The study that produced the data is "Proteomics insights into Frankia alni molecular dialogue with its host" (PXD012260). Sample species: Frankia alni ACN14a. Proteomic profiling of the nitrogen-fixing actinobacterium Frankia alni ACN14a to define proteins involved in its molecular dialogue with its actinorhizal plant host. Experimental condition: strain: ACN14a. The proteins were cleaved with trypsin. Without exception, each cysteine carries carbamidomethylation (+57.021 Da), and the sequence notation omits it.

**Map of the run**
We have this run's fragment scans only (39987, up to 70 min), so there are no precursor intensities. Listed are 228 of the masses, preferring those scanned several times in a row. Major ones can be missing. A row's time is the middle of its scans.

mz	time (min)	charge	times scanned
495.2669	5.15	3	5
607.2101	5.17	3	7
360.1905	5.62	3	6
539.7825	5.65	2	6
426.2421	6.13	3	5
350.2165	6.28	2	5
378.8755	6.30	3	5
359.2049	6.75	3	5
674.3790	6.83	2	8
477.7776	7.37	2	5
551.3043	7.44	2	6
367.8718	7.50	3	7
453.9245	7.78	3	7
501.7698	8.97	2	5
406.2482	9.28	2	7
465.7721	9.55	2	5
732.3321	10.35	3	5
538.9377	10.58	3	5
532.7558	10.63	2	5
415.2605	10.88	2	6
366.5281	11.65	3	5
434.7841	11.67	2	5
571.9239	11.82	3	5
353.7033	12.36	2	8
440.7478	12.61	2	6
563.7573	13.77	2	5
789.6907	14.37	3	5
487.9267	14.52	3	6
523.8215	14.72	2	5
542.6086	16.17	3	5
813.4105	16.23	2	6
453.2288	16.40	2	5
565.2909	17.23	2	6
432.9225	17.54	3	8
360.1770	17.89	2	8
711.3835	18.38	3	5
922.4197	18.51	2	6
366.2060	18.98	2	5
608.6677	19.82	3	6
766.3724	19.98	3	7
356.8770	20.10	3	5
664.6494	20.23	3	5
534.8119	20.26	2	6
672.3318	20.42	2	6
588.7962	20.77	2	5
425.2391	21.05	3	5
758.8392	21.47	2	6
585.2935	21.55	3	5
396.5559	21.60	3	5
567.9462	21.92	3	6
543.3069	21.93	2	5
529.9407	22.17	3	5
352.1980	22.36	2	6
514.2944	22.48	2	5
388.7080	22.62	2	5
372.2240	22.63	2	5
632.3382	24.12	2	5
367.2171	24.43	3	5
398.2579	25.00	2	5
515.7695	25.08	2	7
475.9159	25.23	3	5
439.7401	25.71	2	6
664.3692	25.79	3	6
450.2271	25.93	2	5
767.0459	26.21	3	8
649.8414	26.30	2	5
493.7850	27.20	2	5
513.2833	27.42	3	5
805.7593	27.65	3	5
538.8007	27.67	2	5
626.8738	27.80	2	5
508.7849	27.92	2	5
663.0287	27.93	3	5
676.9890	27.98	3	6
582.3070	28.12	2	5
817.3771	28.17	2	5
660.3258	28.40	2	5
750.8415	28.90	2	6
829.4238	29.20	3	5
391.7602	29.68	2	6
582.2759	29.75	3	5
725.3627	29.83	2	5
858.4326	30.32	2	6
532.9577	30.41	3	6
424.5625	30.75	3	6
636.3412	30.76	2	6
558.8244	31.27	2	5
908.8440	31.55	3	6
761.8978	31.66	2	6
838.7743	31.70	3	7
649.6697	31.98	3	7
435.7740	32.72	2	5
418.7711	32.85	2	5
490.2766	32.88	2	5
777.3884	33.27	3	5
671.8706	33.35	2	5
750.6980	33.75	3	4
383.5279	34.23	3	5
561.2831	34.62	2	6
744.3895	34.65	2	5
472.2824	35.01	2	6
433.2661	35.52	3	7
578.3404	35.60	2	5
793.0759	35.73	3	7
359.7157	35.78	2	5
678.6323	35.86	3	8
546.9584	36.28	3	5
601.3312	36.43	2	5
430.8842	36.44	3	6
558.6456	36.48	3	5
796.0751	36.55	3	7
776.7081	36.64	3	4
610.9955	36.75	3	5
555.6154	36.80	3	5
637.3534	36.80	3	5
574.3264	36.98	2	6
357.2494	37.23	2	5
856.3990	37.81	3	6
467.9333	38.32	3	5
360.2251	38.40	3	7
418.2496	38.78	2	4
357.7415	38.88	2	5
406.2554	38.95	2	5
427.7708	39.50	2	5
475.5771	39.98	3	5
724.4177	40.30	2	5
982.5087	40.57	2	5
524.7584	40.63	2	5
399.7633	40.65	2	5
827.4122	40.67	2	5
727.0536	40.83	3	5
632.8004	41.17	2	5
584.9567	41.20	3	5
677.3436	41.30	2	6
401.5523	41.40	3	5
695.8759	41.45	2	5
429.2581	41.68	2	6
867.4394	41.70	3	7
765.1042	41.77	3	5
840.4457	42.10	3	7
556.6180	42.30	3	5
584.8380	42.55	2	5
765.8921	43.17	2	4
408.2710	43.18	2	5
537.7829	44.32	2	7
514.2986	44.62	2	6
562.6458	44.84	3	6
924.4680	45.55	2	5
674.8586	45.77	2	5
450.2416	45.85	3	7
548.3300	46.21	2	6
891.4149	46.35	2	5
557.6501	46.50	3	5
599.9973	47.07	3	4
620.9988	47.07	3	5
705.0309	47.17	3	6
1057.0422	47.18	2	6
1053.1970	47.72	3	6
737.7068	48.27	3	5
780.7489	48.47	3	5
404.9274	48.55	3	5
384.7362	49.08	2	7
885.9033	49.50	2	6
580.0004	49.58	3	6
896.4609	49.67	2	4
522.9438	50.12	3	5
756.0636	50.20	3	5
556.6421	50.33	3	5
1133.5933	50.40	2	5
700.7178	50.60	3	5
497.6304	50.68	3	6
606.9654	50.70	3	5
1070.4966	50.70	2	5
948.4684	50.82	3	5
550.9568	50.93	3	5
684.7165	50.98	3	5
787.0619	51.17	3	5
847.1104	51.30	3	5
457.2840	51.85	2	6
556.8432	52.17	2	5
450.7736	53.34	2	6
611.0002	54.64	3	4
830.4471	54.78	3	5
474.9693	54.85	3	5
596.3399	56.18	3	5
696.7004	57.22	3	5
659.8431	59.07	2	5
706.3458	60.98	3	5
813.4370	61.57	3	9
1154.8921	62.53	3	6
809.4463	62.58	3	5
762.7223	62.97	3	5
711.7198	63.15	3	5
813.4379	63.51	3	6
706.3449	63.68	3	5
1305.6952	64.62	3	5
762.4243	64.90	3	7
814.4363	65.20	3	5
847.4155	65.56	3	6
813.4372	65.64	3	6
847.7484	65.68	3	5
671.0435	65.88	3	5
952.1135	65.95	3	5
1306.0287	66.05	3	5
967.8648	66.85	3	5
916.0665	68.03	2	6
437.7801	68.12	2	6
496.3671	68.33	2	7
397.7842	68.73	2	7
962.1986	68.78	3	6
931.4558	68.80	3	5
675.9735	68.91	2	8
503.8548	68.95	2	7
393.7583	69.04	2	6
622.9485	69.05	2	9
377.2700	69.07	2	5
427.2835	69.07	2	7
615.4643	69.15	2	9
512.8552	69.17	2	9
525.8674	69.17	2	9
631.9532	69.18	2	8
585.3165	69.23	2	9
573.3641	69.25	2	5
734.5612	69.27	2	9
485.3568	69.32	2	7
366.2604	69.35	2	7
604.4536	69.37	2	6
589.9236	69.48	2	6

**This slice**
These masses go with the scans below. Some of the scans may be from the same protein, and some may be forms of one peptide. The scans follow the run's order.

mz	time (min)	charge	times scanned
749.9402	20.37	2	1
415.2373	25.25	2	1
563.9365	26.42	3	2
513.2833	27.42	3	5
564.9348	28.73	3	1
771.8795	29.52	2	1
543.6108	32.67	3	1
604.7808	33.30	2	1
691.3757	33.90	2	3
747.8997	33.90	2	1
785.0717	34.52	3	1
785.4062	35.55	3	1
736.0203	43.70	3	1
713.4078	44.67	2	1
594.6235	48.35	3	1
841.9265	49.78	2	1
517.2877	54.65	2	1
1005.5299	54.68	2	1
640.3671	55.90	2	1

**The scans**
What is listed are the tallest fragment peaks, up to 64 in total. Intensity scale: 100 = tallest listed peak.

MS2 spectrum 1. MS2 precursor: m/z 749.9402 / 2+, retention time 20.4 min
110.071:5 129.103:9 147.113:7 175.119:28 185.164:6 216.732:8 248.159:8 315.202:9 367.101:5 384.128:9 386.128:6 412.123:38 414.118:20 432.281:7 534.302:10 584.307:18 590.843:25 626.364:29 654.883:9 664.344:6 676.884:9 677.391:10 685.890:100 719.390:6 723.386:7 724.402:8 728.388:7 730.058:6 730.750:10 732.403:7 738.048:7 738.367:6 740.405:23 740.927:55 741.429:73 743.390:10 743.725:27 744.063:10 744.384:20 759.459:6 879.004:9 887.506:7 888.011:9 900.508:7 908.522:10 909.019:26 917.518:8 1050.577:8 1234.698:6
Sequence: AIAGRRDEVVLATK
Match confidence: likely, 75%
Next best: anything else - long shot, 25%
Peak annotations:
110.071 5 none
129.103 9 y1-18
147.113 7 y1
175.119 28 none
185.164 6 none
216.732 8 none
248.159 8 y2
315.202 9 none
367.101 5 none
384.128 9 none
386.128 6 none
412.123 38 none
414.118 20 none
432.281 7 y4
534.302 10 b10^2
584.307 18 none
590.843 25 b11^2
626.364 29 b12^2
654.883 9 none
664.344 6 none
676.884 9 b13^2
677.391 10 b13^2+i
685.890 100 none
719.390 6 none
723.386 7 b7-17
724.402 8 none
728.388 7 none
730.058 6 none
730.750 10 none
732.403 7 none
738.048 7 none
738.367 6 none
740.405 23 none
740.927 55 precursor-18^2
741.429 73 precursor-17^2
743.390 10 none
743.725 27 none
744.063 10 none
744.384 20 none
759.459 6 y7
879.004 9 none
887.506 7 none
888.011 9 none
900.508 7 none
908.522 10 none
909.019 26 none
917.518 8 none
1050.577 8 b10-17
1234.698 6 b12-17

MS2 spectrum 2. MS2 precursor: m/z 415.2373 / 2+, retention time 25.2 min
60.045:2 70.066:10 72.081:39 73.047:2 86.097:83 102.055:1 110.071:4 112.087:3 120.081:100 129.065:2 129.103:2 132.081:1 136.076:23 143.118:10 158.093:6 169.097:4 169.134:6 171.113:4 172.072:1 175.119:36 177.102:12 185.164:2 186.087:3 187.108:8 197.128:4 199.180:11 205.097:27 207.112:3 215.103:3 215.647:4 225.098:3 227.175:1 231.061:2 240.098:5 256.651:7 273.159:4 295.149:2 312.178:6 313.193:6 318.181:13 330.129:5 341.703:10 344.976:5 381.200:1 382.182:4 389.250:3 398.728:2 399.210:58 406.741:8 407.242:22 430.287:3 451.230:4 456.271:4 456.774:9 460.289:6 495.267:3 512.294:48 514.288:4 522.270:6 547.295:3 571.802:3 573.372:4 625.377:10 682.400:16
Sequence: FGLISHR
Match confidence: near certain, 99%
Peak annotations:
60.045 2 imm(S)
70.066 10 none
72.081 39 none
73.047 2 none
86.097 83 imm(L/I)
102.055 1 none
110.071 4 imm(H)
112.087 3 imm(R-17)
120.081 100 imm(F)
129.065 2 none
129.103 2 none
132.081 1 none
136.076 23 none
143.118 10 internal-GL-28
158.093 6 y1-17
169.097 4 none
169.134 6 none
171.113 4 internal-GL
172.072 1 none
175.119 36 y1
177.102 12 a2
185.164 2 none
186.087 3 none
187.108 8 none
197.128 4 none
199.180 11 internal-LI-28
205.097 27 b2
207.112 3 none
215.103 3 none
215.647 4 none
225.098 3 internal-SH
227.175 1 internal-LI
231.061 2 none
240.098 5 none
256.651 7 y4^2
273.159 4 none
295.149 2 y2-17
312.178 6 y2
313.193 6 y5^2
318.181 13 b3
330.129 5 none
341.703 10 y6^2
344.976 5 none
381.200 1 y3-18
382.182 4 y3-17
389.250 3 none
398.728 2 none
399.210 58 y3
406.741 8 none
407.242 22 none
430.287 3 none
451.230 4 none
456.271 4 none
456.774 9 none
460.289 6 none
495.267 3 y4-17
512.294 48 y4
514.288 4 none
522.270 6 none
547.295 3 none
571.802 3 none
573.372 4 none
625.377 10 y5
682.400 16 y6

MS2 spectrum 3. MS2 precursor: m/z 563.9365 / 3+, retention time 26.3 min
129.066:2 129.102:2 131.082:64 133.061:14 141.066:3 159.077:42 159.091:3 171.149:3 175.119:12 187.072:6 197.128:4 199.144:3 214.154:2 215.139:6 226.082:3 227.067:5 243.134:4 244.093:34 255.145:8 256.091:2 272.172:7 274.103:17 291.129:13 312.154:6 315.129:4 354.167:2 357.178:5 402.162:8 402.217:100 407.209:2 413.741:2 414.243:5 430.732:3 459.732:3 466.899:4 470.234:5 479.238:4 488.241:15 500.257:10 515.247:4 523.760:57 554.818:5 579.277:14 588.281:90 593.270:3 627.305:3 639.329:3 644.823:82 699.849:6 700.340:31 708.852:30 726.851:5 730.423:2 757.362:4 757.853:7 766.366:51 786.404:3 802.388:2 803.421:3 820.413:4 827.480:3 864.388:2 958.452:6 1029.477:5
Sequence: SADQLEAGDFRGGNPR
Match confidence: near certain, 99%
Peak annotations:
129.066 2 internal-AG
129.102 2 none
131.082 64 a2
133.061 14 none
141.066 3 b2-18
159.077 42 b2
159.091 3 none
171.149 3 none
175.119 12 y1
187.072 6 internal-AD
197.128 4 none
199.144 3 none
214.154 2 none
215.139 6 internal-LE-28
226.082 3 none
227.067 5 none
243.134 4 internal-LE
244.093 34 internal-DQ
255.145 8 y2-17
256.091 2 b3-18
272.172 7 y2
274.103 17 b3
291.129 13 none
312.154 6 none
315.129 4 internal-ADQ
354.167 2 none
357.178 5 internal-DQL
402.162 8 b4
402.217 100 y7^2
407.209 2 none
413.741 2 none
414.243 5 none
430.732 3 none
459.732 3 y8^2
466.899 4 none
470.234 5 none
479.238 4 y9-18^2
488.241 15 y9^2
500.257 10 y5
515.247 4 b5
523.760 57 y10^2
554.818 5 none
579.277 14 y11-18^2
588.281 90 y11^2
593.270 3 none
627.305 3 none
639.329 3 y6-17
644.823 82 y12^2
699.849 6 y13-18^2
700.340 31 y13-17^2
708.852 30 y13^2
726.851 5 none
730.423 2 none
757.362 4 y14-18^2
757.853 7 y14-17^2
766.366 51 y14^2
786.404 3 y7-17
802.388 2 none
803.421 3 y7
820.413 4 none
827.480 3 none
864.388 2 none
958.452 6 y9-17
1029.477 5 y10-17

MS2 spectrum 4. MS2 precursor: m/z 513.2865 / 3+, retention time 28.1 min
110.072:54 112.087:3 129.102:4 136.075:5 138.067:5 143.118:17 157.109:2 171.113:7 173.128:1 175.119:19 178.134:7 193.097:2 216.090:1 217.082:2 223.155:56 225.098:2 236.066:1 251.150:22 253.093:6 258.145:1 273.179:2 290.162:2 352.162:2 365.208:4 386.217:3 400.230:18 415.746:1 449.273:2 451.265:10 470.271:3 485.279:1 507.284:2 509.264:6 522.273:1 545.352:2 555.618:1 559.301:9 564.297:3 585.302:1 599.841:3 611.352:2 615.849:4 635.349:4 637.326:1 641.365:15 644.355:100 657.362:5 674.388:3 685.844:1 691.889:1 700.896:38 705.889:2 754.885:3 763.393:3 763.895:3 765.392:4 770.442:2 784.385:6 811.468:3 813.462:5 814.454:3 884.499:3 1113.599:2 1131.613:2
Sequence: HIGLSEAGVETIRR
Match confidence: near certain, 99%
Peak annotations:
110.072 54 imm(H)
112.087 3 imm(R-17)
129.102 4 none
136.075 5 none
138.067 5 none
143.118 17 internal-IG-28
157.109 2 y1-18
171.113 7 internal-IG
173.128 1 none
175.119 19 y1
178.134 7 none
193.097 2 none
216.090 1 none
217.082 2 internal-SE
223.155 56 a2
225.098 2 none
236.066 1 none
251.150 22 b2
253.093 6 none
258.145 1 internal-GLS
273.179 2 y4^2
290.162 2 b3-18
352.162 2 none
365.208 4 none
386.217 3 none
400.230 18 none
415.746 1 y7^2
449.273 2 none
451.265 10 y8^2
470.271 3 none
485.279 1 none
507.284 2 precursor-18^3
509.264 6 none
522.273 1 none
545.352 2 y4
555.618 1 none
559.301 9 y10^2
564.297 3 none
585.302 1 none
599.841 3 none
611.352 2 none
615.849 4 y11^2
635.349 4 y12-18^2
637.326 1 b6
641.365 15 none
644.355 100 y12^2
657.362 5 y5-17
674.388 3 y5
685.844 1 none
691.889 1 y13-18^2
700.896 38 y13^2
705.889 2 none
754.885 3 none
763.393 3 none
763.895 3 none
765.392 4 b8
770.442 2 none
784.385 6 none
811.468 3 none
813.462 5 y7-17
814.454 3 none
884.499 3 y8-17
1113.599 2 none
1131.613 2 none

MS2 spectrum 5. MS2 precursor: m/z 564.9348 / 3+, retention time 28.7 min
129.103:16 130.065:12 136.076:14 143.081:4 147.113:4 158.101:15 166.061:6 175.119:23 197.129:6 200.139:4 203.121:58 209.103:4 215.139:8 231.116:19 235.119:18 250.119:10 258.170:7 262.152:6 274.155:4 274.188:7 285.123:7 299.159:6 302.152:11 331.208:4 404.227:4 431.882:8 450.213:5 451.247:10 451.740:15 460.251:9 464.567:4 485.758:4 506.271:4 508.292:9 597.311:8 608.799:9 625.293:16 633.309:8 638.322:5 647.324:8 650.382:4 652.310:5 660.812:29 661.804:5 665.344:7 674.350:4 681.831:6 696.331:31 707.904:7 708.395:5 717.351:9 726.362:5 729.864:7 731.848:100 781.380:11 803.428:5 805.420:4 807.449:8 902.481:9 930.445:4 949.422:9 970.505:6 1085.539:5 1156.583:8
Sequence: MVAAAGSRPCLEMGSR
Match confidence: very likely, 90%
Peak annotations:
129.103 16 none
130.065 12 none
136.076 14 none
143.081 4 internal-AA
147.113 4 none
158.101 15 none
166.061 6 none
175.119 23 y1
197.129 6 none
200.139 4 none
203.121 58 a2
209.103 4 none
215.139 8 none
231.116 19 b2
235.119 18 none
250.119 10 none
258.170 7 none
262.152 6 y2
274.155 4 none
274.188 7 none
285.123 7 none
299.159 6 none
302.152 11 b3
331.208 4 none
404.227 4 none
431.882 8 none
450.213 5 y4
451.247 10 none
451.740 15 none
460.251 9 none
464.567 4 none
485.758 4 none
506.271 4 none
508.292 9 none
597.311 8 none
608.799 9 none
625.293 16 y11^2
633.309 8 none
638.322 5 none
647.324 8 none
650.382 4 none
652.310 5 none
660.812 29 y12^2
661.804 5 none
665.344 7 none
674.350 4 none
681.831 6 none
696.331 31 y13^2
707.904 7 none
708.395 5 none
717.351 9 none
726.362 5 none
729.864 7 none
731.848 100 y14^2
781.380 11 y15^2
803.428 5 none
805.420 4 none
807.449 8 none
902.481 9 none
930.445 4 none
949.422 9 y8
970.505 6 none
1085.539 5 none
1156.583 8 none

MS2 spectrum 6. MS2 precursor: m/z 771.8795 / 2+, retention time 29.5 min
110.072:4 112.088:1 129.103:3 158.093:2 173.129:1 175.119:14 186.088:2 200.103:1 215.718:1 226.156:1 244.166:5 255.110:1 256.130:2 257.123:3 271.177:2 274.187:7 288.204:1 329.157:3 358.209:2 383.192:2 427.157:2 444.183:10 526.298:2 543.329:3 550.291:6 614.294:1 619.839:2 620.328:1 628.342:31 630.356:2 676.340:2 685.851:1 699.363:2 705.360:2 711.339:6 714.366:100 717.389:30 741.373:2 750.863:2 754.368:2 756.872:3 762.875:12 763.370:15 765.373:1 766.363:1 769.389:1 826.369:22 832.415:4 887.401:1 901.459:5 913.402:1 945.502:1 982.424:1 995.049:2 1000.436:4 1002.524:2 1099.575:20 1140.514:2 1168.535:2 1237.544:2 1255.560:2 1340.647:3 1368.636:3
Sequence: DGDRPGLDSSPASLR
Match confidence: near certain, 99%
Peak annotations:
110.072 4 none
112.088 1 imm(R-17)
129.103 3 none
158.093 2 y1-17
173.129 1 none
175.119 14 y1
186.088 2 none
200.103 1 none
215.718 1 none
226.156 1 none
244.166 5 none
255.110 1 none
256.130 2 internal-SPA
257.123 3 none
271.177 2 y2-17
274.187 7 none
288.204 1 y2
329.157 3 internal-GDR
358.209 2 y3-17
383.192 2 internal-PGLD
427.157 2 b4-17
444.183 10 b4
526.298 2 y5-17
543.329 3 y5
550.291 6 y11^2
614.294 1 none
619.839 2 none
620.328 1 none
628.342 31 y12^2
630.356 2 y6
676.340 2 none
685.851 1 y13^2
699.363 2 none
705.360 2 y14-18^2
711.339 6 b7
714.366 100 y14^2
717.389 30 y7
741.373 2 none
750.863 2 none
754.368 2 none
756.872 3 none
762.875 12 precursor-18^2
763.370 15 precursor-17^2
765.373 1 none
766.363 1 none
769.389 1 none
826.369 22 b8
832.415 4 y8
887.401 1 none
901.459 5 none
913.402 1 b9
945.502 1 y9
982.424 1 b10-18
995.049 2 none
1000.436 4 b10
1002.524 2 y10
1099.575 20 y11
1140.514 2 none
1168.535 2 b12
1237.544 2 b13-18
1255.560 2 b13
1340.647 3 a14
1368.636 3 b14

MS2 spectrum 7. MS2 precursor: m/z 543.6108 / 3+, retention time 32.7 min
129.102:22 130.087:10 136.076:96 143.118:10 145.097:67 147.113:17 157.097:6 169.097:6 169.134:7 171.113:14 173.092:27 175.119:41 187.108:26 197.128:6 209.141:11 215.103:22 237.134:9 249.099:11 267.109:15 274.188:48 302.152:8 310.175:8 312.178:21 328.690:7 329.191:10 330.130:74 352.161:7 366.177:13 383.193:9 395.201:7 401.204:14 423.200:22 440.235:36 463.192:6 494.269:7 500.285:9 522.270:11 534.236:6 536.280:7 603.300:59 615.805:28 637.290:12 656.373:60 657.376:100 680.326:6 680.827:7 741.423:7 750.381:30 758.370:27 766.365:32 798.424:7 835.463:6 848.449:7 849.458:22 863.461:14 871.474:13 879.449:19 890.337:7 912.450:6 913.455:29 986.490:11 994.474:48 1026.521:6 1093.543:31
Sequence: LGVEHVDLYYQHR
Match confidence: near certain, 99%
Peak annotations:
129.102 22 none
130.087 10 none
136.076 96 imm(Y)
143.118 10 a2
145.097 67 none
147.113 17 none
157.097 6 none
169.097 6 none
169.134 7 none
171.113 14 b2
173.092 27 none
175.119 41 y1
187.108 26 none
197.128 6 none
209.141 11 none
215.103 22 none
237.134 9 none
249.099 11 none
267.109 15 none
274.188 48 none
302.152 8 y4^2
310.175 8 none
312.178 21 y2
328.690 7 none
329.191 10 none
330.130 74 none
352.161 7 internal-HVD
366.177 13 internal-VEH
383.193 9 none
395.201 7 none
401.204 14 none
423.200 22 internal-GVEH
440.235 36 y3
463.192 6 none
494.269 7 none
500.285 9 none
522.270 11 none
534.236 6 none
536.280 7 b5
603.300 59 y4
615.805 28 y9^2
637.290 12 none
656.373 60 none
657.376 100 none
680.326 6 y10^2
680.827 7 y10^2+i
741.423 7 none
750.381 30 b7
758.370 27 y12^2
766.365 32 y5
798.424 7 none
835.463 6 a8
848.449 7 none
849.458 22 none
863.461 14 b8
871.474 13 none
879.449 19 y6
890.337 7 none
912.450 6 none
913.455 29 none
986.490 11 none
994.474 48 y7
1026.521 6 b9
1093.543 31 y8

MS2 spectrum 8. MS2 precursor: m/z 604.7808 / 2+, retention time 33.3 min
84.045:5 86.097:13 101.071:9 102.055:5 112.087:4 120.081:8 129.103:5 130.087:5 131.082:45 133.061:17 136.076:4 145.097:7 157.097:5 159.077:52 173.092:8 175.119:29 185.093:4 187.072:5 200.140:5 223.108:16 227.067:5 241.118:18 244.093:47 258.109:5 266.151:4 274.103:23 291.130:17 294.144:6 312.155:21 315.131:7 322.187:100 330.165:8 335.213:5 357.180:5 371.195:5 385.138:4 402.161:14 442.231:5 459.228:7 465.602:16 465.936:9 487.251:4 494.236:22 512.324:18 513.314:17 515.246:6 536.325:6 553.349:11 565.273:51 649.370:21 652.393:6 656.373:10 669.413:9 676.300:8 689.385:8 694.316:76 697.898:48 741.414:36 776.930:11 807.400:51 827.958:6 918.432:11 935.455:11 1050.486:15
Relative to scan 3, the neutral mass is about 481.24 Da lighter. Recurring here: that scan's b2, b3, b4, b5 and y1. Moved by the same mass: that scan's y7 to 322.187 (y2 here).
Sequence: SADQLEAGDFR
Match confidence: near certain, 99%
Peak annotations:
84.045 5 imm(E-18)
86.097 13 imm(L/I)
101.071 9 imm(Q)
102.055 5 imm(E)
112.087 4 imm(R-17)
120.081 8 imm(F)
129.103 5 none
130.087 5 none
131.082 45 a2
133.061 17 none
136.076 4 none
145.097 7 none
157.097 5 none
159.077 52 b2
173.092 8 none
175.119 29 y1
185.093 4 none
187.072 5 internal-AD
200.140 5 none
223.108 16 none
227.067 5 none
241.118 18 none
244.093 47 internal-DQ
258.109 5 internal-EAG
266.151 4 none
274.103 23 b3
291.130 17 none
294.144 6 none
312.155 21 none
315.131 7 internal-ADQ
322.187 100 y2
330.165 8 none
335.213 5 none
357.180 5 internal-DQL
371.195 5 internal-QLE
385.138 4 b4-17
402.161 14 b4
442.231 5 internal-QLEA
459.228 7 y8-18^2
465.602 16 none
465.936 9 none
487.251 4 a5
494.236 22 y4
512.324 18 none
513.314 17 none
515.246 6 b5
536.325 6 none
553.349 11 none
565.273 51 y5
649.370 21 none
652.393 6 none
656.373 10 none
669.413 9 none
676.300 8 y6-18
689.385 8 none
694.316 76 y6
697.898 48 none
741.414 36 none
776.930 11 none
807.400 51 y7
827.958 6 none
918.432 11 y8-17
935.455 11 y8
1050.486 15 y9

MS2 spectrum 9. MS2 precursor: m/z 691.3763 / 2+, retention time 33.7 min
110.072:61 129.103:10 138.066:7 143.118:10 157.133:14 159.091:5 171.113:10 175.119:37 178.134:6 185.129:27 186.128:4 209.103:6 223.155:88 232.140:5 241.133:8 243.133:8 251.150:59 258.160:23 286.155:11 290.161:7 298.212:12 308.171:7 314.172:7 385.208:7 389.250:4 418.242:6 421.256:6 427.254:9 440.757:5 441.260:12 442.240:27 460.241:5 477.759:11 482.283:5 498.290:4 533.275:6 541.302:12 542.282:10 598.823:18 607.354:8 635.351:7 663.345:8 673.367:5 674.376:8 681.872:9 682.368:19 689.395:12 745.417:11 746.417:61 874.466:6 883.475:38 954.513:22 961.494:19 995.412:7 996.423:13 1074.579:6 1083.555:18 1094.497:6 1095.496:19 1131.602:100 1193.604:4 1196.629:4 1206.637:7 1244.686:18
Against scan 4, this peptide measures about 156.10 Da lighter. The peaks in common include that scan's b2 and y1. Moved by the same mass: scan 4's y4 to 389.250 (y3 here).
Sequence: HIGLSEAGVETIR
Match confidence: near certain, 99%
Peak annotations:
110.072 61 imm(H)
129.103 10 none
138.066 7 none
143.118 10 internal-IG-28
157.133 14 none
159.091 5 none
171.113 10 internal-IG
175.119 37 y1
178.134 6 none
185.129 27 none
186.128 4 none
209.103 6 none
223.155 88 a2
232.140 5 none
241.133 8 none
243.133 8 none
251.150 59 b2
258.160 23 none
286.155 11 none
290.161 7 b3-18
298.212 12 none
308.171 7 b3
314.172 7 none
385.208 7 none
389.250 4 y3
418.242 6 none
421.256 6 b4
427.254 9 none
440.757 5 none
441.260 12 none
442.240 27 none
460.241 5 none
477.759 11 none
482.283 5 none
498.290 4 none
533.275 6 none
541.302 12 none
542.282 10 none
598.823 18 none
607.354 8 none
635.351 7 none
663.345 8 none
673.367 5 none
674.376 8 none
681.872 9 none
682.368 19 precursor-18^2
689.395 12 none
745.417 11 y7
746.417 61 none
874.466 6 y8
883.475 38 none
954.513 22 none
961.494 19 y9
995.412 7 none
996.423 13 none
1074.579 6 y10
1083.555 18 none
1094.497 6 none
1095.496 19 none
1131.602 100 y11
1193.604 4 none
1196.629 4 none
1206.637 7 none
1244.686 18 y12

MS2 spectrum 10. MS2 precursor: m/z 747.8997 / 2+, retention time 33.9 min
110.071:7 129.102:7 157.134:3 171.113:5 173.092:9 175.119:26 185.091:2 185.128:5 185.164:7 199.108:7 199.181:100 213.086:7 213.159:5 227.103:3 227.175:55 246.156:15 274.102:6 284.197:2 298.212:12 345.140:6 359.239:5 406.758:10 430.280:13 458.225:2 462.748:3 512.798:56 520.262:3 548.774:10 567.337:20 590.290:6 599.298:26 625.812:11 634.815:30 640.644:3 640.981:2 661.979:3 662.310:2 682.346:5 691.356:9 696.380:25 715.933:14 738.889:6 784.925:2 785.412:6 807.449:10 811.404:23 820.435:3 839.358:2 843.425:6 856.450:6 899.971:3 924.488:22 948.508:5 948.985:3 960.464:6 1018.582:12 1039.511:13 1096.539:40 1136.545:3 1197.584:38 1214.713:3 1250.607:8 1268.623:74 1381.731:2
Sequence: IIATGDLDEHAIAR
Match confidence: near certain, 99%
Peak annotations:
110.071 7 imm(H)
129.102 7 none
157.134 3 internal-IA-28
171.113 5 none
173.092 9 internal-AT
175.119 26 y1
185.091 2 none
185.128 5 internal-IA
185.164 7 none
199.108 7 none
199.181 100 a2
213.086 7 none
213.159 5 none
227.103 3 none
227.175 55 b2
246.156 15 y2
274.102 6 internal-TGD
284.197 2 none
298.212 12 b3
345.140 6 internal-ATGD
359.239 5 y3
406.758 10 none
430.280 13 y4
458.225 2 none
462.748 3 y8^2
512.798 56 none
520.262 3 y9^2
548.774 10 y10^2
567.337 20 y5
590.290 6 y11-18^2
599.298 26 y11^2
625.812 11 y12-18^2
634.815 30 y12^2
640.644 3 none
640.981 2 none
661.979 3 none
662.310 2 none
682.346 5 y13-18^2
691.356 9 y13^2
696.380 25 y6
715.933 14 none
738.889 6 precursor-18^2
784.925 2 none
785.412 6 none
807.449 10 none
811.404 23 y7
820.435 3 none
839.358 2 none
843.425 6 none
856.450 6 none
899.971 3 none
924.488 22 y8
948.508 5 none
948.985 3 none
960.464 6 none
1018.582 12 none
1039.511 13 y9
1096.539 40 y10
1136.545 3 none
1197.584 38 y11
1214.713 3 none
1250.607 8 y12-18
1268.623 74 y12
1381.731 2 none

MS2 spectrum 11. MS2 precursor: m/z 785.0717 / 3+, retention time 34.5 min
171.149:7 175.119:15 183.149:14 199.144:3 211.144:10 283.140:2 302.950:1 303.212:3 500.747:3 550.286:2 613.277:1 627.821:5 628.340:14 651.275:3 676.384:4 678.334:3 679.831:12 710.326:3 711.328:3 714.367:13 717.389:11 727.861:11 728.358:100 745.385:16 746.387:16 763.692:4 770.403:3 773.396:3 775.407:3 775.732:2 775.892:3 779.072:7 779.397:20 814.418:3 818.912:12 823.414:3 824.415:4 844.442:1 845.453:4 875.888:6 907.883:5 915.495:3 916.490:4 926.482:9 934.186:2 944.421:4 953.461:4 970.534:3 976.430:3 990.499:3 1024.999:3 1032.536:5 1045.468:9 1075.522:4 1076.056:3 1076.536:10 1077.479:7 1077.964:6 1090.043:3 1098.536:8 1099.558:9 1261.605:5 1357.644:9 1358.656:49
Relative to scan 6, the neutral mass is about 810.45 Da heavier. Shared peaks include scan 6's y1, y7, y11, y11^2, y12^2 and y14^2.
Sequence: FGLISHRDGDRPGLDSSPASLR
Match confidence: toss-up, 60%
Next best: anything else - toss-up, 40%
Peak annotations:
171.149 7 none
175.119 15 y1
183.149 14 none
199.144 3 none
211.144 10 none
283.140 2 none
302.950 1 none
303.212 3 none
500.747 3 none
550.286 2 y11^2
613.277 1 none
627.821 5 b11^2
628.340 14 y12^2
651.275 3 none
676.384 4 none
678.334 3 none
679.831 12 none
710.326 3 none
711.328 3 none
714.367 13 y14^2
717.389 11 y7
727.861 11 none
728.358 100 none
745.385 16 none
746.387 16 none
763.692 4 none
770.403 3 none
773.396 3 none
775.407 3 none
775.732 2 none
775.892 3 none
779.072 7 precursor-18^3
779.397 20 precursor-17^3
814.418 3 y8-18
818.912 12 b15^2
823.414 3 none
824.415 4 none
844.442 1 none
845.453 4 none
875.888 6 none
907.883 5 none
915.495 3 none
916.490 4 none
926.482 9 b8
934.186 2 none
944.421 4 none
953.461 4 y18-17^2
970.534 3 none
976.430 3 none
990.499 3 none
1024.999 3 b20-17^2
1032.536 5 none
1045.468 9 none
1075.522 4 none
1076.056 3 none
1076.536 10 none
1077.479 7 none
1077.964 6 none
1090.043 3 b21^2
1098.536 8 b10
1099.558 9 y11
1261.605 5 none
1357.644 9 none
1358.656 49 none
Likely also present: LPPGQCAVPISTGDR, 2+, precursor 784.40. Ions: 211.144 -> b2 | 745.385 -> y7 | 823.414 -> b8 | 915.495 -> y9 | 1075.522 -> y10 | 1357.644 -> y13

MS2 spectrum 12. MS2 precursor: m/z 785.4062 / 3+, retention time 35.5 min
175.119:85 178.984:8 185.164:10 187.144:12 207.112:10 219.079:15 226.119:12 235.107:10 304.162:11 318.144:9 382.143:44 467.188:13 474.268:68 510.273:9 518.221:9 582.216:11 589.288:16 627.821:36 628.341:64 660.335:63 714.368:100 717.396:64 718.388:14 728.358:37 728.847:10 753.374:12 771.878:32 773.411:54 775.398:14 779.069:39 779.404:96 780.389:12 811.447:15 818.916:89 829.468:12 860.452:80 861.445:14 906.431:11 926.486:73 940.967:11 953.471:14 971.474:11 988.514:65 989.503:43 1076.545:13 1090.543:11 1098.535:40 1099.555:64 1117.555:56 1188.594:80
Sequence: FGLISHRDGDRPGLDSSPASLR isolated at M+1
Match confidence: very likely, 90%
Peak annotations:
175.119 85 y1
178.984 8 none
185.164 10 none
187.144 12 none
207.112 10 none
219.079 15 none
226.119 12 none
235.107 10 none
304.162 11 none
318.144 9 none
382.143 44 none
467.188 13 none
474.268 68 none
510.273 9 none
518.221 9 none
582.216 11 none
589.288 16 none
627.821 36 b11^2
628.341 64 y12^2
660.335 63 none
714.368 100 y14^2
717.396 64 y7
718.388 14 none
728.358 37 none
728.847 10 none
753.374 12 none
771.878 32 y15^2
773.411 54 none
775.398 14 none
779.069 39 precursor-18^3
779.404 96 precursor-17^3
780.389 12 none
811.447 15 none
818.916 89 b15^2
829.468 12 none
860.452 80 none
861.445 14 none
906.431 11 none
926.486 73 b8
940.967 11 none
953.471 14 y18-17^2
971.474 11 none
988.514 65 none
989.503 43 none
1076.545 13 none
1090.543 11 none
1098.535 40 b10
1099.555 64 none
1117.555 56 none
1188.594 80 none

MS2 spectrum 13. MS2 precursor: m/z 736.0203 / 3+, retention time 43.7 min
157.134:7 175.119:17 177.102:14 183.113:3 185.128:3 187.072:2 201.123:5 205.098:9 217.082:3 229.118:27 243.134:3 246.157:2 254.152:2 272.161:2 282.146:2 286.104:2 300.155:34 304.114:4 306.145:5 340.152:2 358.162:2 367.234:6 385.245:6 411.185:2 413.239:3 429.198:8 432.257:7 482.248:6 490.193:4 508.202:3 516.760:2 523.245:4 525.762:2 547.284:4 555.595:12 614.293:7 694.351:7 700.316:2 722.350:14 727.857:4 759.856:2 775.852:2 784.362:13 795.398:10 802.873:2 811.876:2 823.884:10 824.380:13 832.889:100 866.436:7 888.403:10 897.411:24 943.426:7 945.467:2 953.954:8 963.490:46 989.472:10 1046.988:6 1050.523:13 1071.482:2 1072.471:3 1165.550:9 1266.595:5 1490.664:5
Sequence: LDAIEPPAGDRYADMSTIDR
Match confidence: near certain, 99%
Peak annotations:
157.134 7 internal-AI-28
175.119 17 y1
177.102 14 none
183.113 3 none
185.128 3 internal-AI
187.072 2 internal-DA
201.123 5 a2
205.098 9 none
217.082 3 none
229.118 27 b2
243.134 3 internal-IE
246.157 2 none
254.152 2 none
272.161 2 a3
282.146 2 b3-18
286.104 2 none
300.155 34 b3
304.114 4 none
306.145 5 none
340.152 2 none
358.162 2 none
367.234 6 none
385.245 6 a4
411.185 2 none
413.239 3 b4
429.198 8 internal-DAIE
432.257 7 none
482.248 6 none
490.193 4 none
508.202 3 none
516.760 2 none
523.245 4 none
525.762 2 none
547.284 4 none
555.595 12 none
614.293 7 y10^2
694.351 7 none
700.316 2 y12^2
722.350 14 y6
727.857 4 none
759.856 2 none
775.852 2 y14-17^2
784.362 13 y14^2
795.398 10 none
802.873 2 none
811.876 2 none
823.884 10 y15-18^2
824.380 13 y15-17^2
832.889 100 y15^2
866.436 7 none
888.403 10 y16-18^2
897.411 24 y16^2
943.426 7 none
945.467 2 none
953.954 8 y17^2
963.490 46 none
989.472 10 y18^2
1046.988 6 y19^2
1050.523 13 none
1071.482 2 y9
1072.471 3 none
1165.550 9 none
1266.595 5 none
1490.664 5 none

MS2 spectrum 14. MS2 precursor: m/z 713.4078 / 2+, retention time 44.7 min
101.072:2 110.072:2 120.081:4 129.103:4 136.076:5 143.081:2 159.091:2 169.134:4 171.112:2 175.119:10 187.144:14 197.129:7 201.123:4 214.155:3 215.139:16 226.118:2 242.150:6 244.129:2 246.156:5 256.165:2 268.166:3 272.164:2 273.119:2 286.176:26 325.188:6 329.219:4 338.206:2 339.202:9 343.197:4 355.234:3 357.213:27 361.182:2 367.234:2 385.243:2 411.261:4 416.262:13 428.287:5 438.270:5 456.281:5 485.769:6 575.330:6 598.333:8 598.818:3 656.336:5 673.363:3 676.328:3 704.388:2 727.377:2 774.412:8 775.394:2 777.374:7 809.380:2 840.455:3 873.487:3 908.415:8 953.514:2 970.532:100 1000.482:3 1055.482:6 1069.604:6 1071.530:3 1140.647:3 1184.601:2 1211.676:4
Sequence: TLAAVPVTAADAGIR
Match confidence: near certain, 99%
Peak annotations:
101.072 2 none
110.072 2 none
120.081 4 none
129.103 4 none
136.076 5 none
143.081 2 internal-AA
159.091 2 none
169.134 4 none
171.112 2 internal-AV
175.119 10 y1
187.144 14 a2
197.129 7 b2-18
201.123 4 internal-VT
214.155 3 none
215.139 16 b2
226.118 2 internal-TAA-18
242.150 6 internal-AAV
244.129 2 internal-TAA
246.156 5 none
256.165 2 internal-LAA
268.166 3 b3-18
272.164 2 none
273.119 2 none
286.176 26 b3
325.188 6 none
329.219 4 a4
338.206 2 none
339.202 9 b4-18
343.197 4 internal-VTAA
355.234 3 internal-LAAV
357.213 27 b4
361.182 2 none
367.234 2 internal-AVPV
385.243 2 none
411.261 4 none
416.262 13 y4
428.287 5 a5
438.270 5 b5-18
456.281 5 b5
485.769 6 y10^2
575.330 6 none
598.333 8 none
598.818 3 none
656.336 5 y7-17
673.363 3 y7
676.328 3 none
704.388 2 none
727.377 2 none
774.412 8 y8
775.394 2 none
777.374 7 none
809.380 2 none
840.455 3 none
873.487 3 y9
908.415 8 none
953.514 2 y10-17
970.532 100 y10
1000.482 3 none
1055.482 6 none
1069.604 6 y11
1071.530 3 none
1140.647 3 y12
1184.601 2 none
1211.676 4 y13

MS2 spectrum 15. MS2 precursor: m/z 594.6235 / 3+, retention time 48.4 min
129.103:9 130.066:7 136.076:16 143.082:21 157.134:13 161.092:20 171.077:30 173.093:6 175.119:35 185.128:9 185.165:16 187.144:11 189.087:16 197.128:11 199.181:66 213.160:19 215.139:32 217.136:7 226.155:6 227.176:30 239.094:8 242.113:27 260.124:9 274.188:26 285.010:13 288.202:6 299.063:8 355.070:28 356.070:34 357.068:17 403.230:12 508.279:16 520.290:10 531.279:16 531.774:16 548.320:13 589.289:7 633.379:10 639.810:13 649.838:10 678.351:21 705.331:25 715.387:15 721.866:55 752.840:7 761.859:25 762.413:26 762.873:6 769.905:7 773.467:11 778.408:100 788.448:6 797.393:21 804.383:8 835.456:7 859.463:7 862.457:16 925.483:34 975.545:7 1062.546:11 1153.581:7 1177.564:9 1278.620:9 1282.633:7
Sequence: STALMTDHYELTMLR
Match confidence: near certain, 99%
Peak annotations:
129.103 9 none
130.066 7 none
136.076 16 imm(Y)
143.082 21 none
157.134 13 none
161.092 20 a2
171.077 30 b2-18
173.093 6 none
175.119 35 y1
185.128 9 none
185.165 16 none
187.144 11 none
189.087 16 b2
197.128 11 none
199.181 66 none
213.160 19 none
215.139 32 none
217.136 7 none
226.155 6 none
227.176 30 none
239.094 8 none
242.113 27 b3-18
260.124 9 b3
274.188 26 none
285.010 13 none
288.202 6 y2
299.063 8 none
355.070 28 none
356.070 34 none
357.068 17 none
403.230 12 none
508.279 16 none
520.290 10 y4
531.279 16 none
531.774 16 y8^2
548.320 13 none
589.289 7 y9^2
633.379 10 y5
639.810 13 y10^2
649.838 10 none
678.351 21 none
705.331 25 y11^2
715.387 15 none
721.866 55 none
752.840 7 none
761.859 25 none
762.413 26 y6
762.873 6 none
769.905 7 none
773.467 11 none
778.408 100 none
788.448 6 none
797.393 21 y13^2
804.383 8 b14^2
835.456 7 none
859.463 7 none
862.457 16 none
925.483 34 y7
975.545 7 none
1062.546 11 y8
1153.581 7 none
1177.564 9 y9
1278.620 9 y10
1282.633 7 none

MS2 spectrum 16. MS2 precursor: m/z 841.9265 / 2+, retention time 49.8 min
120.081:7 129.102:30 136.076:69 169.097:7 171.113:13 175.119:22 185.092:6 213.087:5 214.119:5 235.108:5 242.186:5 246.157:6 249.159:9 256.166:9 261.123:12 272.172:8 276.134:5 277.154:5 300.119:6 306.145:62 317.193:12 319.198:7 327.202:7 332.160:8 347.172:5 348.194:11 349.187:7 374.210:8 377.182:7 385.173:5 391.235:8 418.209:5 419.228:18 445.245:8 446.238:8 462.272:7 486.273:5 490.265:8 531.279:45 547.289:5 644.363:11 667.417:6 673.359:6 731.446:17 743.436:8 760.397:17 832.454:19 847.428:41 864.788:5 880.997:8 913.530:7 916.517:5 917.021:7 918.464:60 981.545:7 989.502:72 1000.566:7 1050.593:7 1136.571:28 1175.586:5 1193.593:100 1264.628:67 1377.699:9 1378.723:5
Sequence: AAYLAGFAASSNLEAAR
Match confidence: near certain, 99%
Peak annotations:
120.081 7 imm(F)
129.102 30 none
136.076 69 imm(Y)
169.097 7 none
171.113 13 none
175.119 22 y1
185.092 6 none
213.087 5 none
214.119 5 none
235.108 5 internal-AY
242.186 5 none
246.157 6 y2
249.159 9 internal-YL-28
256.166 9 none
261.123 12 none
272.172 8 none
276.134 5 internal-AGF
277.154 5 internal-YL
300.119 6 none
306.145 62 b3
317.193 12 y3
319.198 7 none
327.202 7 none
332.160 8 none
347.172 5 internal-AGFA
348.194 11 internal-AYL
349.187 7 none
374.210 8 none
377.182 7 internal-FAAS
385.173 5 none
391.235 8 a4
418.209 5 none
419.228 18 b4
445.245 8 none
446.238 8 y4
462.272 7 a5
486.273 5 none
490.265 8 b5
531.279 45 none
547.289 5 b6
644.363 11 none
667.417 6 none
673.359 6 y6
731.446 17 none
743.436 8 none
760.397 17 y7
832.454 19 none
847.428 41 y8
864.788 5 none
880.997 8 none
913.530 7 none
916.517 5 none
917.021 7 none
918.464 60 y9
981.545 7 none
989.502 72 y10
1000.566 7 none
1050.593 7 none
1136.571 28 y11
1175.586 5 y12-18
1193.593 100 y12
1264.628 67 y13
1377.699 9 none
1378.723 5 none

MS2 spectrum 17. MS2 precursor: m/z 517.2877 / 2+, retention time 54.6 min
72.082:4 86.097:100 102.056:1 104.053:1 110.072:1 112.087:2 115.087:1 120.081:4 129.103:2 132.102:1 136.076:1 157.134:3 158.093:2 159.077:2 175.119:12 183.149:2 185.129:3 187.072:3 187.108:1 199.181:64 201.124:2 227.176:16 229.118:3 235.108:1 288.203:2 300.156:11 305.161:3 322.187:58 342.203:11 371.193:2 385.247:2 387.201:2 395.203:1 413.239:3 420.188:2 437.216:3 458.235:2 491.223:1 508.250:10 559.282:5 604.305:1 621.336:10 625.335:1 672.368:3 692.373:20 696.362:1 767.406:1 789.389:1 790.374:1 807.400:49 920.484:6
Sequence: LLDALADFR
Match confidence: near certain, 99%
Peak annotations:
72.082 4 none
86.097 100 imm(L/I)
102.056 1 none
104.053 1 none
110.072 1 none
112.087 2 imm(R-17)
115.087 1 none
120.081 4 imm(F)
129.103 2 none
132.102 1 none
136.076 1 none
157.134 3 internal-AL-28
158.093 2 y1-17
159.077 2 internal-DA-28
175.119 12 y1
183.149 2 none
185.129 3 internal-AL
187.072 3 internal-DA
187.108 1 none
199.181 64 a2
201.124 2 internal-LD-28
227.176 16 b2
229.118 3 internal-LD
235.108 1 none
288.203 2 none
300.156 11 internal-LDA
305.161 3 y2-17
322.187 58 y2
342.203 11 b3
371.193 2 internal-DALA
385.247 2 a4
387.201 2 none
395.203 1 none
413.239 3 b4
420.188 2 y3-17
437.216 3 y3
458.235 2 none
491.223 1 y4-17
508.250 10 y4
559.282 5 none
604.305 1 y5-17
621.336 10 y5
625.335 1 none
672.368 3 none
692.373 20 y6
696.362 1 none
767.406 1 none
789.389 1 y7-18
790.374 1 y7-17
807.400 49 y7
920.484 6 y8
Likely also present: TPAGGAGLAALLTAPDR, 3+, precursor 517.95. Ions: 387.201 -> y3 | 458.235 -> y4 | 559.282 -> y5 | 625.335 -> b8 | 672.368 -> y6 | 767.406 -> b10

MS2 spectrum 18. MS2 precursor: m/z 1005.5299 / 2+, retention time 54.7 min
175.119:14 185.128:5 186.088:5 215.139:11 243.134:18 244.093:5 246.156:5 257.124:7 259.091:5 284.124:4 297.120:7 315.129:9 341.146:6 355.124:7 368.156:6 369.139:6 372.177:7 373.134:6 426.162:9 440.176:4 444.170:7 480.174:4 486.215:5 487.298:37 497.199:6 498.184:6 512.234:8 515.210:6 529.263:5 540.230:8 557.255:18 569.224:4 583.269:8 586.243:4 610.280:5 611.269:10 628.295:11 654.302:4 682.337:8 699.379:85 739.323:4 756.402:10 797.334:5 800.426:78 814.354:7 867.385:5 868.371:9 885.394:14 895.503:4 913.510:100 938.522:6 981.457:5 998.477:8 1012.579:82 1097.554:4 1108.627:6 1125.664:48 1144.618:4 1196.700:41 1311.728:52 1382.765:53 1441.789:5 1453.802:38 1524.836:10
Sequence: LEENAAADALVLTPDQLAR
Match confidence: near certain, 99%
Peak annotations:
175.119 14 y1
185.128 5 internal-AL
186.088 5 internal-NA
215.139 11 a2
243.134 18 b2
244.093 5 internal-EN
246.156 5 y2
257.124 7 internal-NAA
259.091 5 internal-EE
284.124 4 none
297.120 7 internal-ENA-18
315.129 9 internal-ENA
341.146 6 internal-PDQ
355.124 7 internal-EEN-18
368.156 6 none
369.139 6 none
372.177 7 b3
373.134 6 internal-EEN
426.162 9 none
440.176 4 none
444.170 7 internal-EENA
480.174 4 none
486.215 5 b4
487.298 37 y4
497.199 6 none
498.184 6 none
512.234 8 none
515.210 6 none
529.263 5 a5
540.230 8 b5-17
557.255 18 b5
569.224 4 none
583.269 8 none
586.243 4 none
610.280 5 b6-18
611.269 10 b6-17
628.295 11 b6
654.302 4 none
682.337 8 none
699.379 85 y6
739.323 4 none
756.402 10 none
797.334 5 b8-17
800.426 78 y7
814.354 7 b8
867.385 5 b9-18
868.371 9 b9-17
885.394 14 b9
895.503 4 y8-18
913.510 100 y8
938.522 6 none
981.457 5 b10-17
998.477 8 b10
1012.579 82 y9
1097.554 4 b11
1108.627 6 y10-17
1125.664 48 y10
1144.618 4 none
1196.700 41 y11
1311.728 52 y12
1382.765 53 y13
1441.789 5 none
1453.802 38 y14
1524.836 10 y15

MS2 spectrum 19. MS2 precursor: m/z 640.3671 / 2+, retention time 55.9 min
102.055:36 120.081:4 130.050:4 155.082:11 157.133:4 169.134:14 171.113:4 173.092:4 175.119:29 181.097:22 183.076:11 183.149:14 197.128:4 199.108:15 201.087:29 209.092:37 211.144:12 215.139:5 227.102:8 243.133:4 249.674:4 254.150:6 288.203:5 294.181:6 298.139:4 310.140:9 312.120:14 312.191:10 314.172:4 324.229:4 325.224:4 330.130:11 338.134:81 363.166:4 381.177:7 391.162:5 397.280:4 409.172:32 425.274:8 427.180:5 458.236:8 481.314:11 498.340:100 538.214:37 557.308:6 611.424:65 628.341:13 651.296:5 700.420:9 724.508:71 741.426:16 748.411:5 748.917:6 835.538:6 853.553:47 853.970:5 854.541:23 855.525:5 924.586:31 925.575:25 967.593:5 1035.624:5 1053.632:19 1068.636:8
Sequence: EPEAEILPLLR
Match confidence: near certain, 99%
Peak annotations:
102.055 36 a1
120.081 4 none
130.050 4 none
155.082 11 none
157.133 4 none
169.134 14 none
171.113 4 none
173.092 4 internal-EA-28
175.119 29 y1
181.097 22 none
183.076 11 internal-EA-18
183.149 14 none
197.128 4 none
199.108 15 a2
201.087 29 internal-EA
209.092 37 b2-18
211.144 12 none
215.139 5 internal-EI-28
227.102 8 b2
243.133 4 internal-EI
249.674 4 none
254.150 6 none
288.203 5 y2
294.181 6 none
298.139 4 internal-PEA
310.140 9 none
312.120 14 internal-EAE-18
312.191 10 none
314.172 4 internal-AEI
324.229 4 internal-ILP
325.224 4 none
330.130 11 internal-EAE
338.134 81 b3-18
363.166 4 none
381.177 7 none
391.162 5 none
397.280 4 none
409.172 32 b4-18
425.274 8 none
427.180 5 b4
458.236 8 none
481.314 11 y4-17
498.340 100 y4
538.214 37 b5-18
557.308 6 none
611.424 65 y5
628.341 13 none
651.296 5 b6-18
700.420 9 none
724.508 71 y6
741.426 16 none
748.411 5 none
748.917 6 none
835.538 6 y7-18
853.553 47 y7
853.970 5 none
854.541 23 none
855.525 5 none
924.586 31 y8
925.575 25 none
967.593 5 none
1035.624 5 y9-18
1053.632 19 y9
1068.636 8 none
Likely also present: LPTLLLAVGPER, 2+, precursor 639.89. Ions: 211.144 -> b2 | 312.191 -> b3 | 425.274 -> b4 | 458.236 -> y4 | 557.308 -> y5 | 628.341 -> y6 | 741.426 -> y7 | 967.593 -> y9 | 1068.636 -> y10

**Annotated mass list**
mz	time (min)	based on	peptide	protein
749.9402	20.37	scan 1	AIAGRRDEVVLATK (uncertain)	Aldo-keto reductase [NADP+] (Q0RLK4), if the peptide is right
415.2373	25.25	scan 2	FGLISHR	Aldo-keto reductase [NADP+] (Q0RLK4)
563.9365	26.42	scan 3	SADQLEAGDFRGGNPR	Aldo-keto reductase [NADP+] (Q0RLK4)
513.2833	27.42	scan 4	HIGLSEAGVETIRR	Aldo-keto reductase [NADP+] (Q0RLK4)
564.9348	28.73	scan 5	MVAAAGSRPCLEMGSR	Nicotinate phosphoribosyltransferase (Q0RQM5)
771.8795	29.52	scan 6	DGDRPGLDSSPASLR	Aldo-keto reductase [NADP+] (Q0RLK4)
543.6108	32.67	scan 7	LGVEHVDLYYQHR	Aldo-keto reductase [NADP+] (Q0RLK4)
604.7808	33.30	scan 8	SADQLEAGDFR	Aldo-keto reductase [NADP+] (Q0RLK4)
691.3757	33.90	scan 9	HIGLSEAGVETIR	Aldo-keto reductase [NADP+] (Q0RLK4)
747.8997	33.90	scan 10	IIATGDLDEHAIAR	Nicotinate phosphoribosyltransferase (Q0RQM5)
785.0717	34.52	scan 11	FGLISHRDGDRPGLDSSPASLR (uncertain)	Aldo-keto reductase [NADP+] (Q0RLK4), if the peptide is right
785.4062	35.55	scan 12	FGLISHRDGDRPGLDSSPASLR isolated at M+1	Aldo-keto reductase [NADP+] (Q0RLK4)
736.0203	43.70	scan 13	LDAIEPPAGDRYADMSTIDR	Aldo-keto reductase [NADP+] (Q0RLK4)
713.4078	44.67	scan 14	TLAAVPVTAADAGIR	Nicotinate phosphoribosyltransferase (Q0RQM5)
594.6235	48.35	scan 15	STALMTDHYELTMLR	Nicotinate phosphoribosyltransferase (Q0RQM5)
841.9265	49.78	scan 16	AAYLAGFAASSNLEAAR	Nicotinate phosphoribosyltransferase (Q0RQM5)
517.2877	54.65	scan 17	LLDALADFR	Nicotinate phosphoribosyltransferase (Q0RQM5)
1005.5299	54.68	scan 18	LEENAAADALVLTPDQLAR	Aldo-keto reductase [NADP+] (Q0RLK4)
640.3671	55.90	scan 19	EPEAEILPLLR	Aldo-keto reductase [NADP+] (Q0RLK4)

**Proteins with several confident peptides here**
- Scans 2, 3, 4, 6, 7, 8, 9, 12, 13, 18 and 19: 11 peptides of Aldo-keto reductase [NADP+] (FRAAL2956, Q0RLK4). These scans cover residues 62-83, 93-105, 130-143, 163-173, 196-211 and 265-303 of its 303 residues. Scans 1 and 11 may belong here too.
- Scans 5, 10, 14, 15, 16 and 17: 6 peptides of Nicotinate phosphoribosyltransferase (FRAAL1493, Q0RQM5). These scans cover residues 18-32, 68-76, 157-172, 185-201, 292-305 and 442-456 of its 522 residues.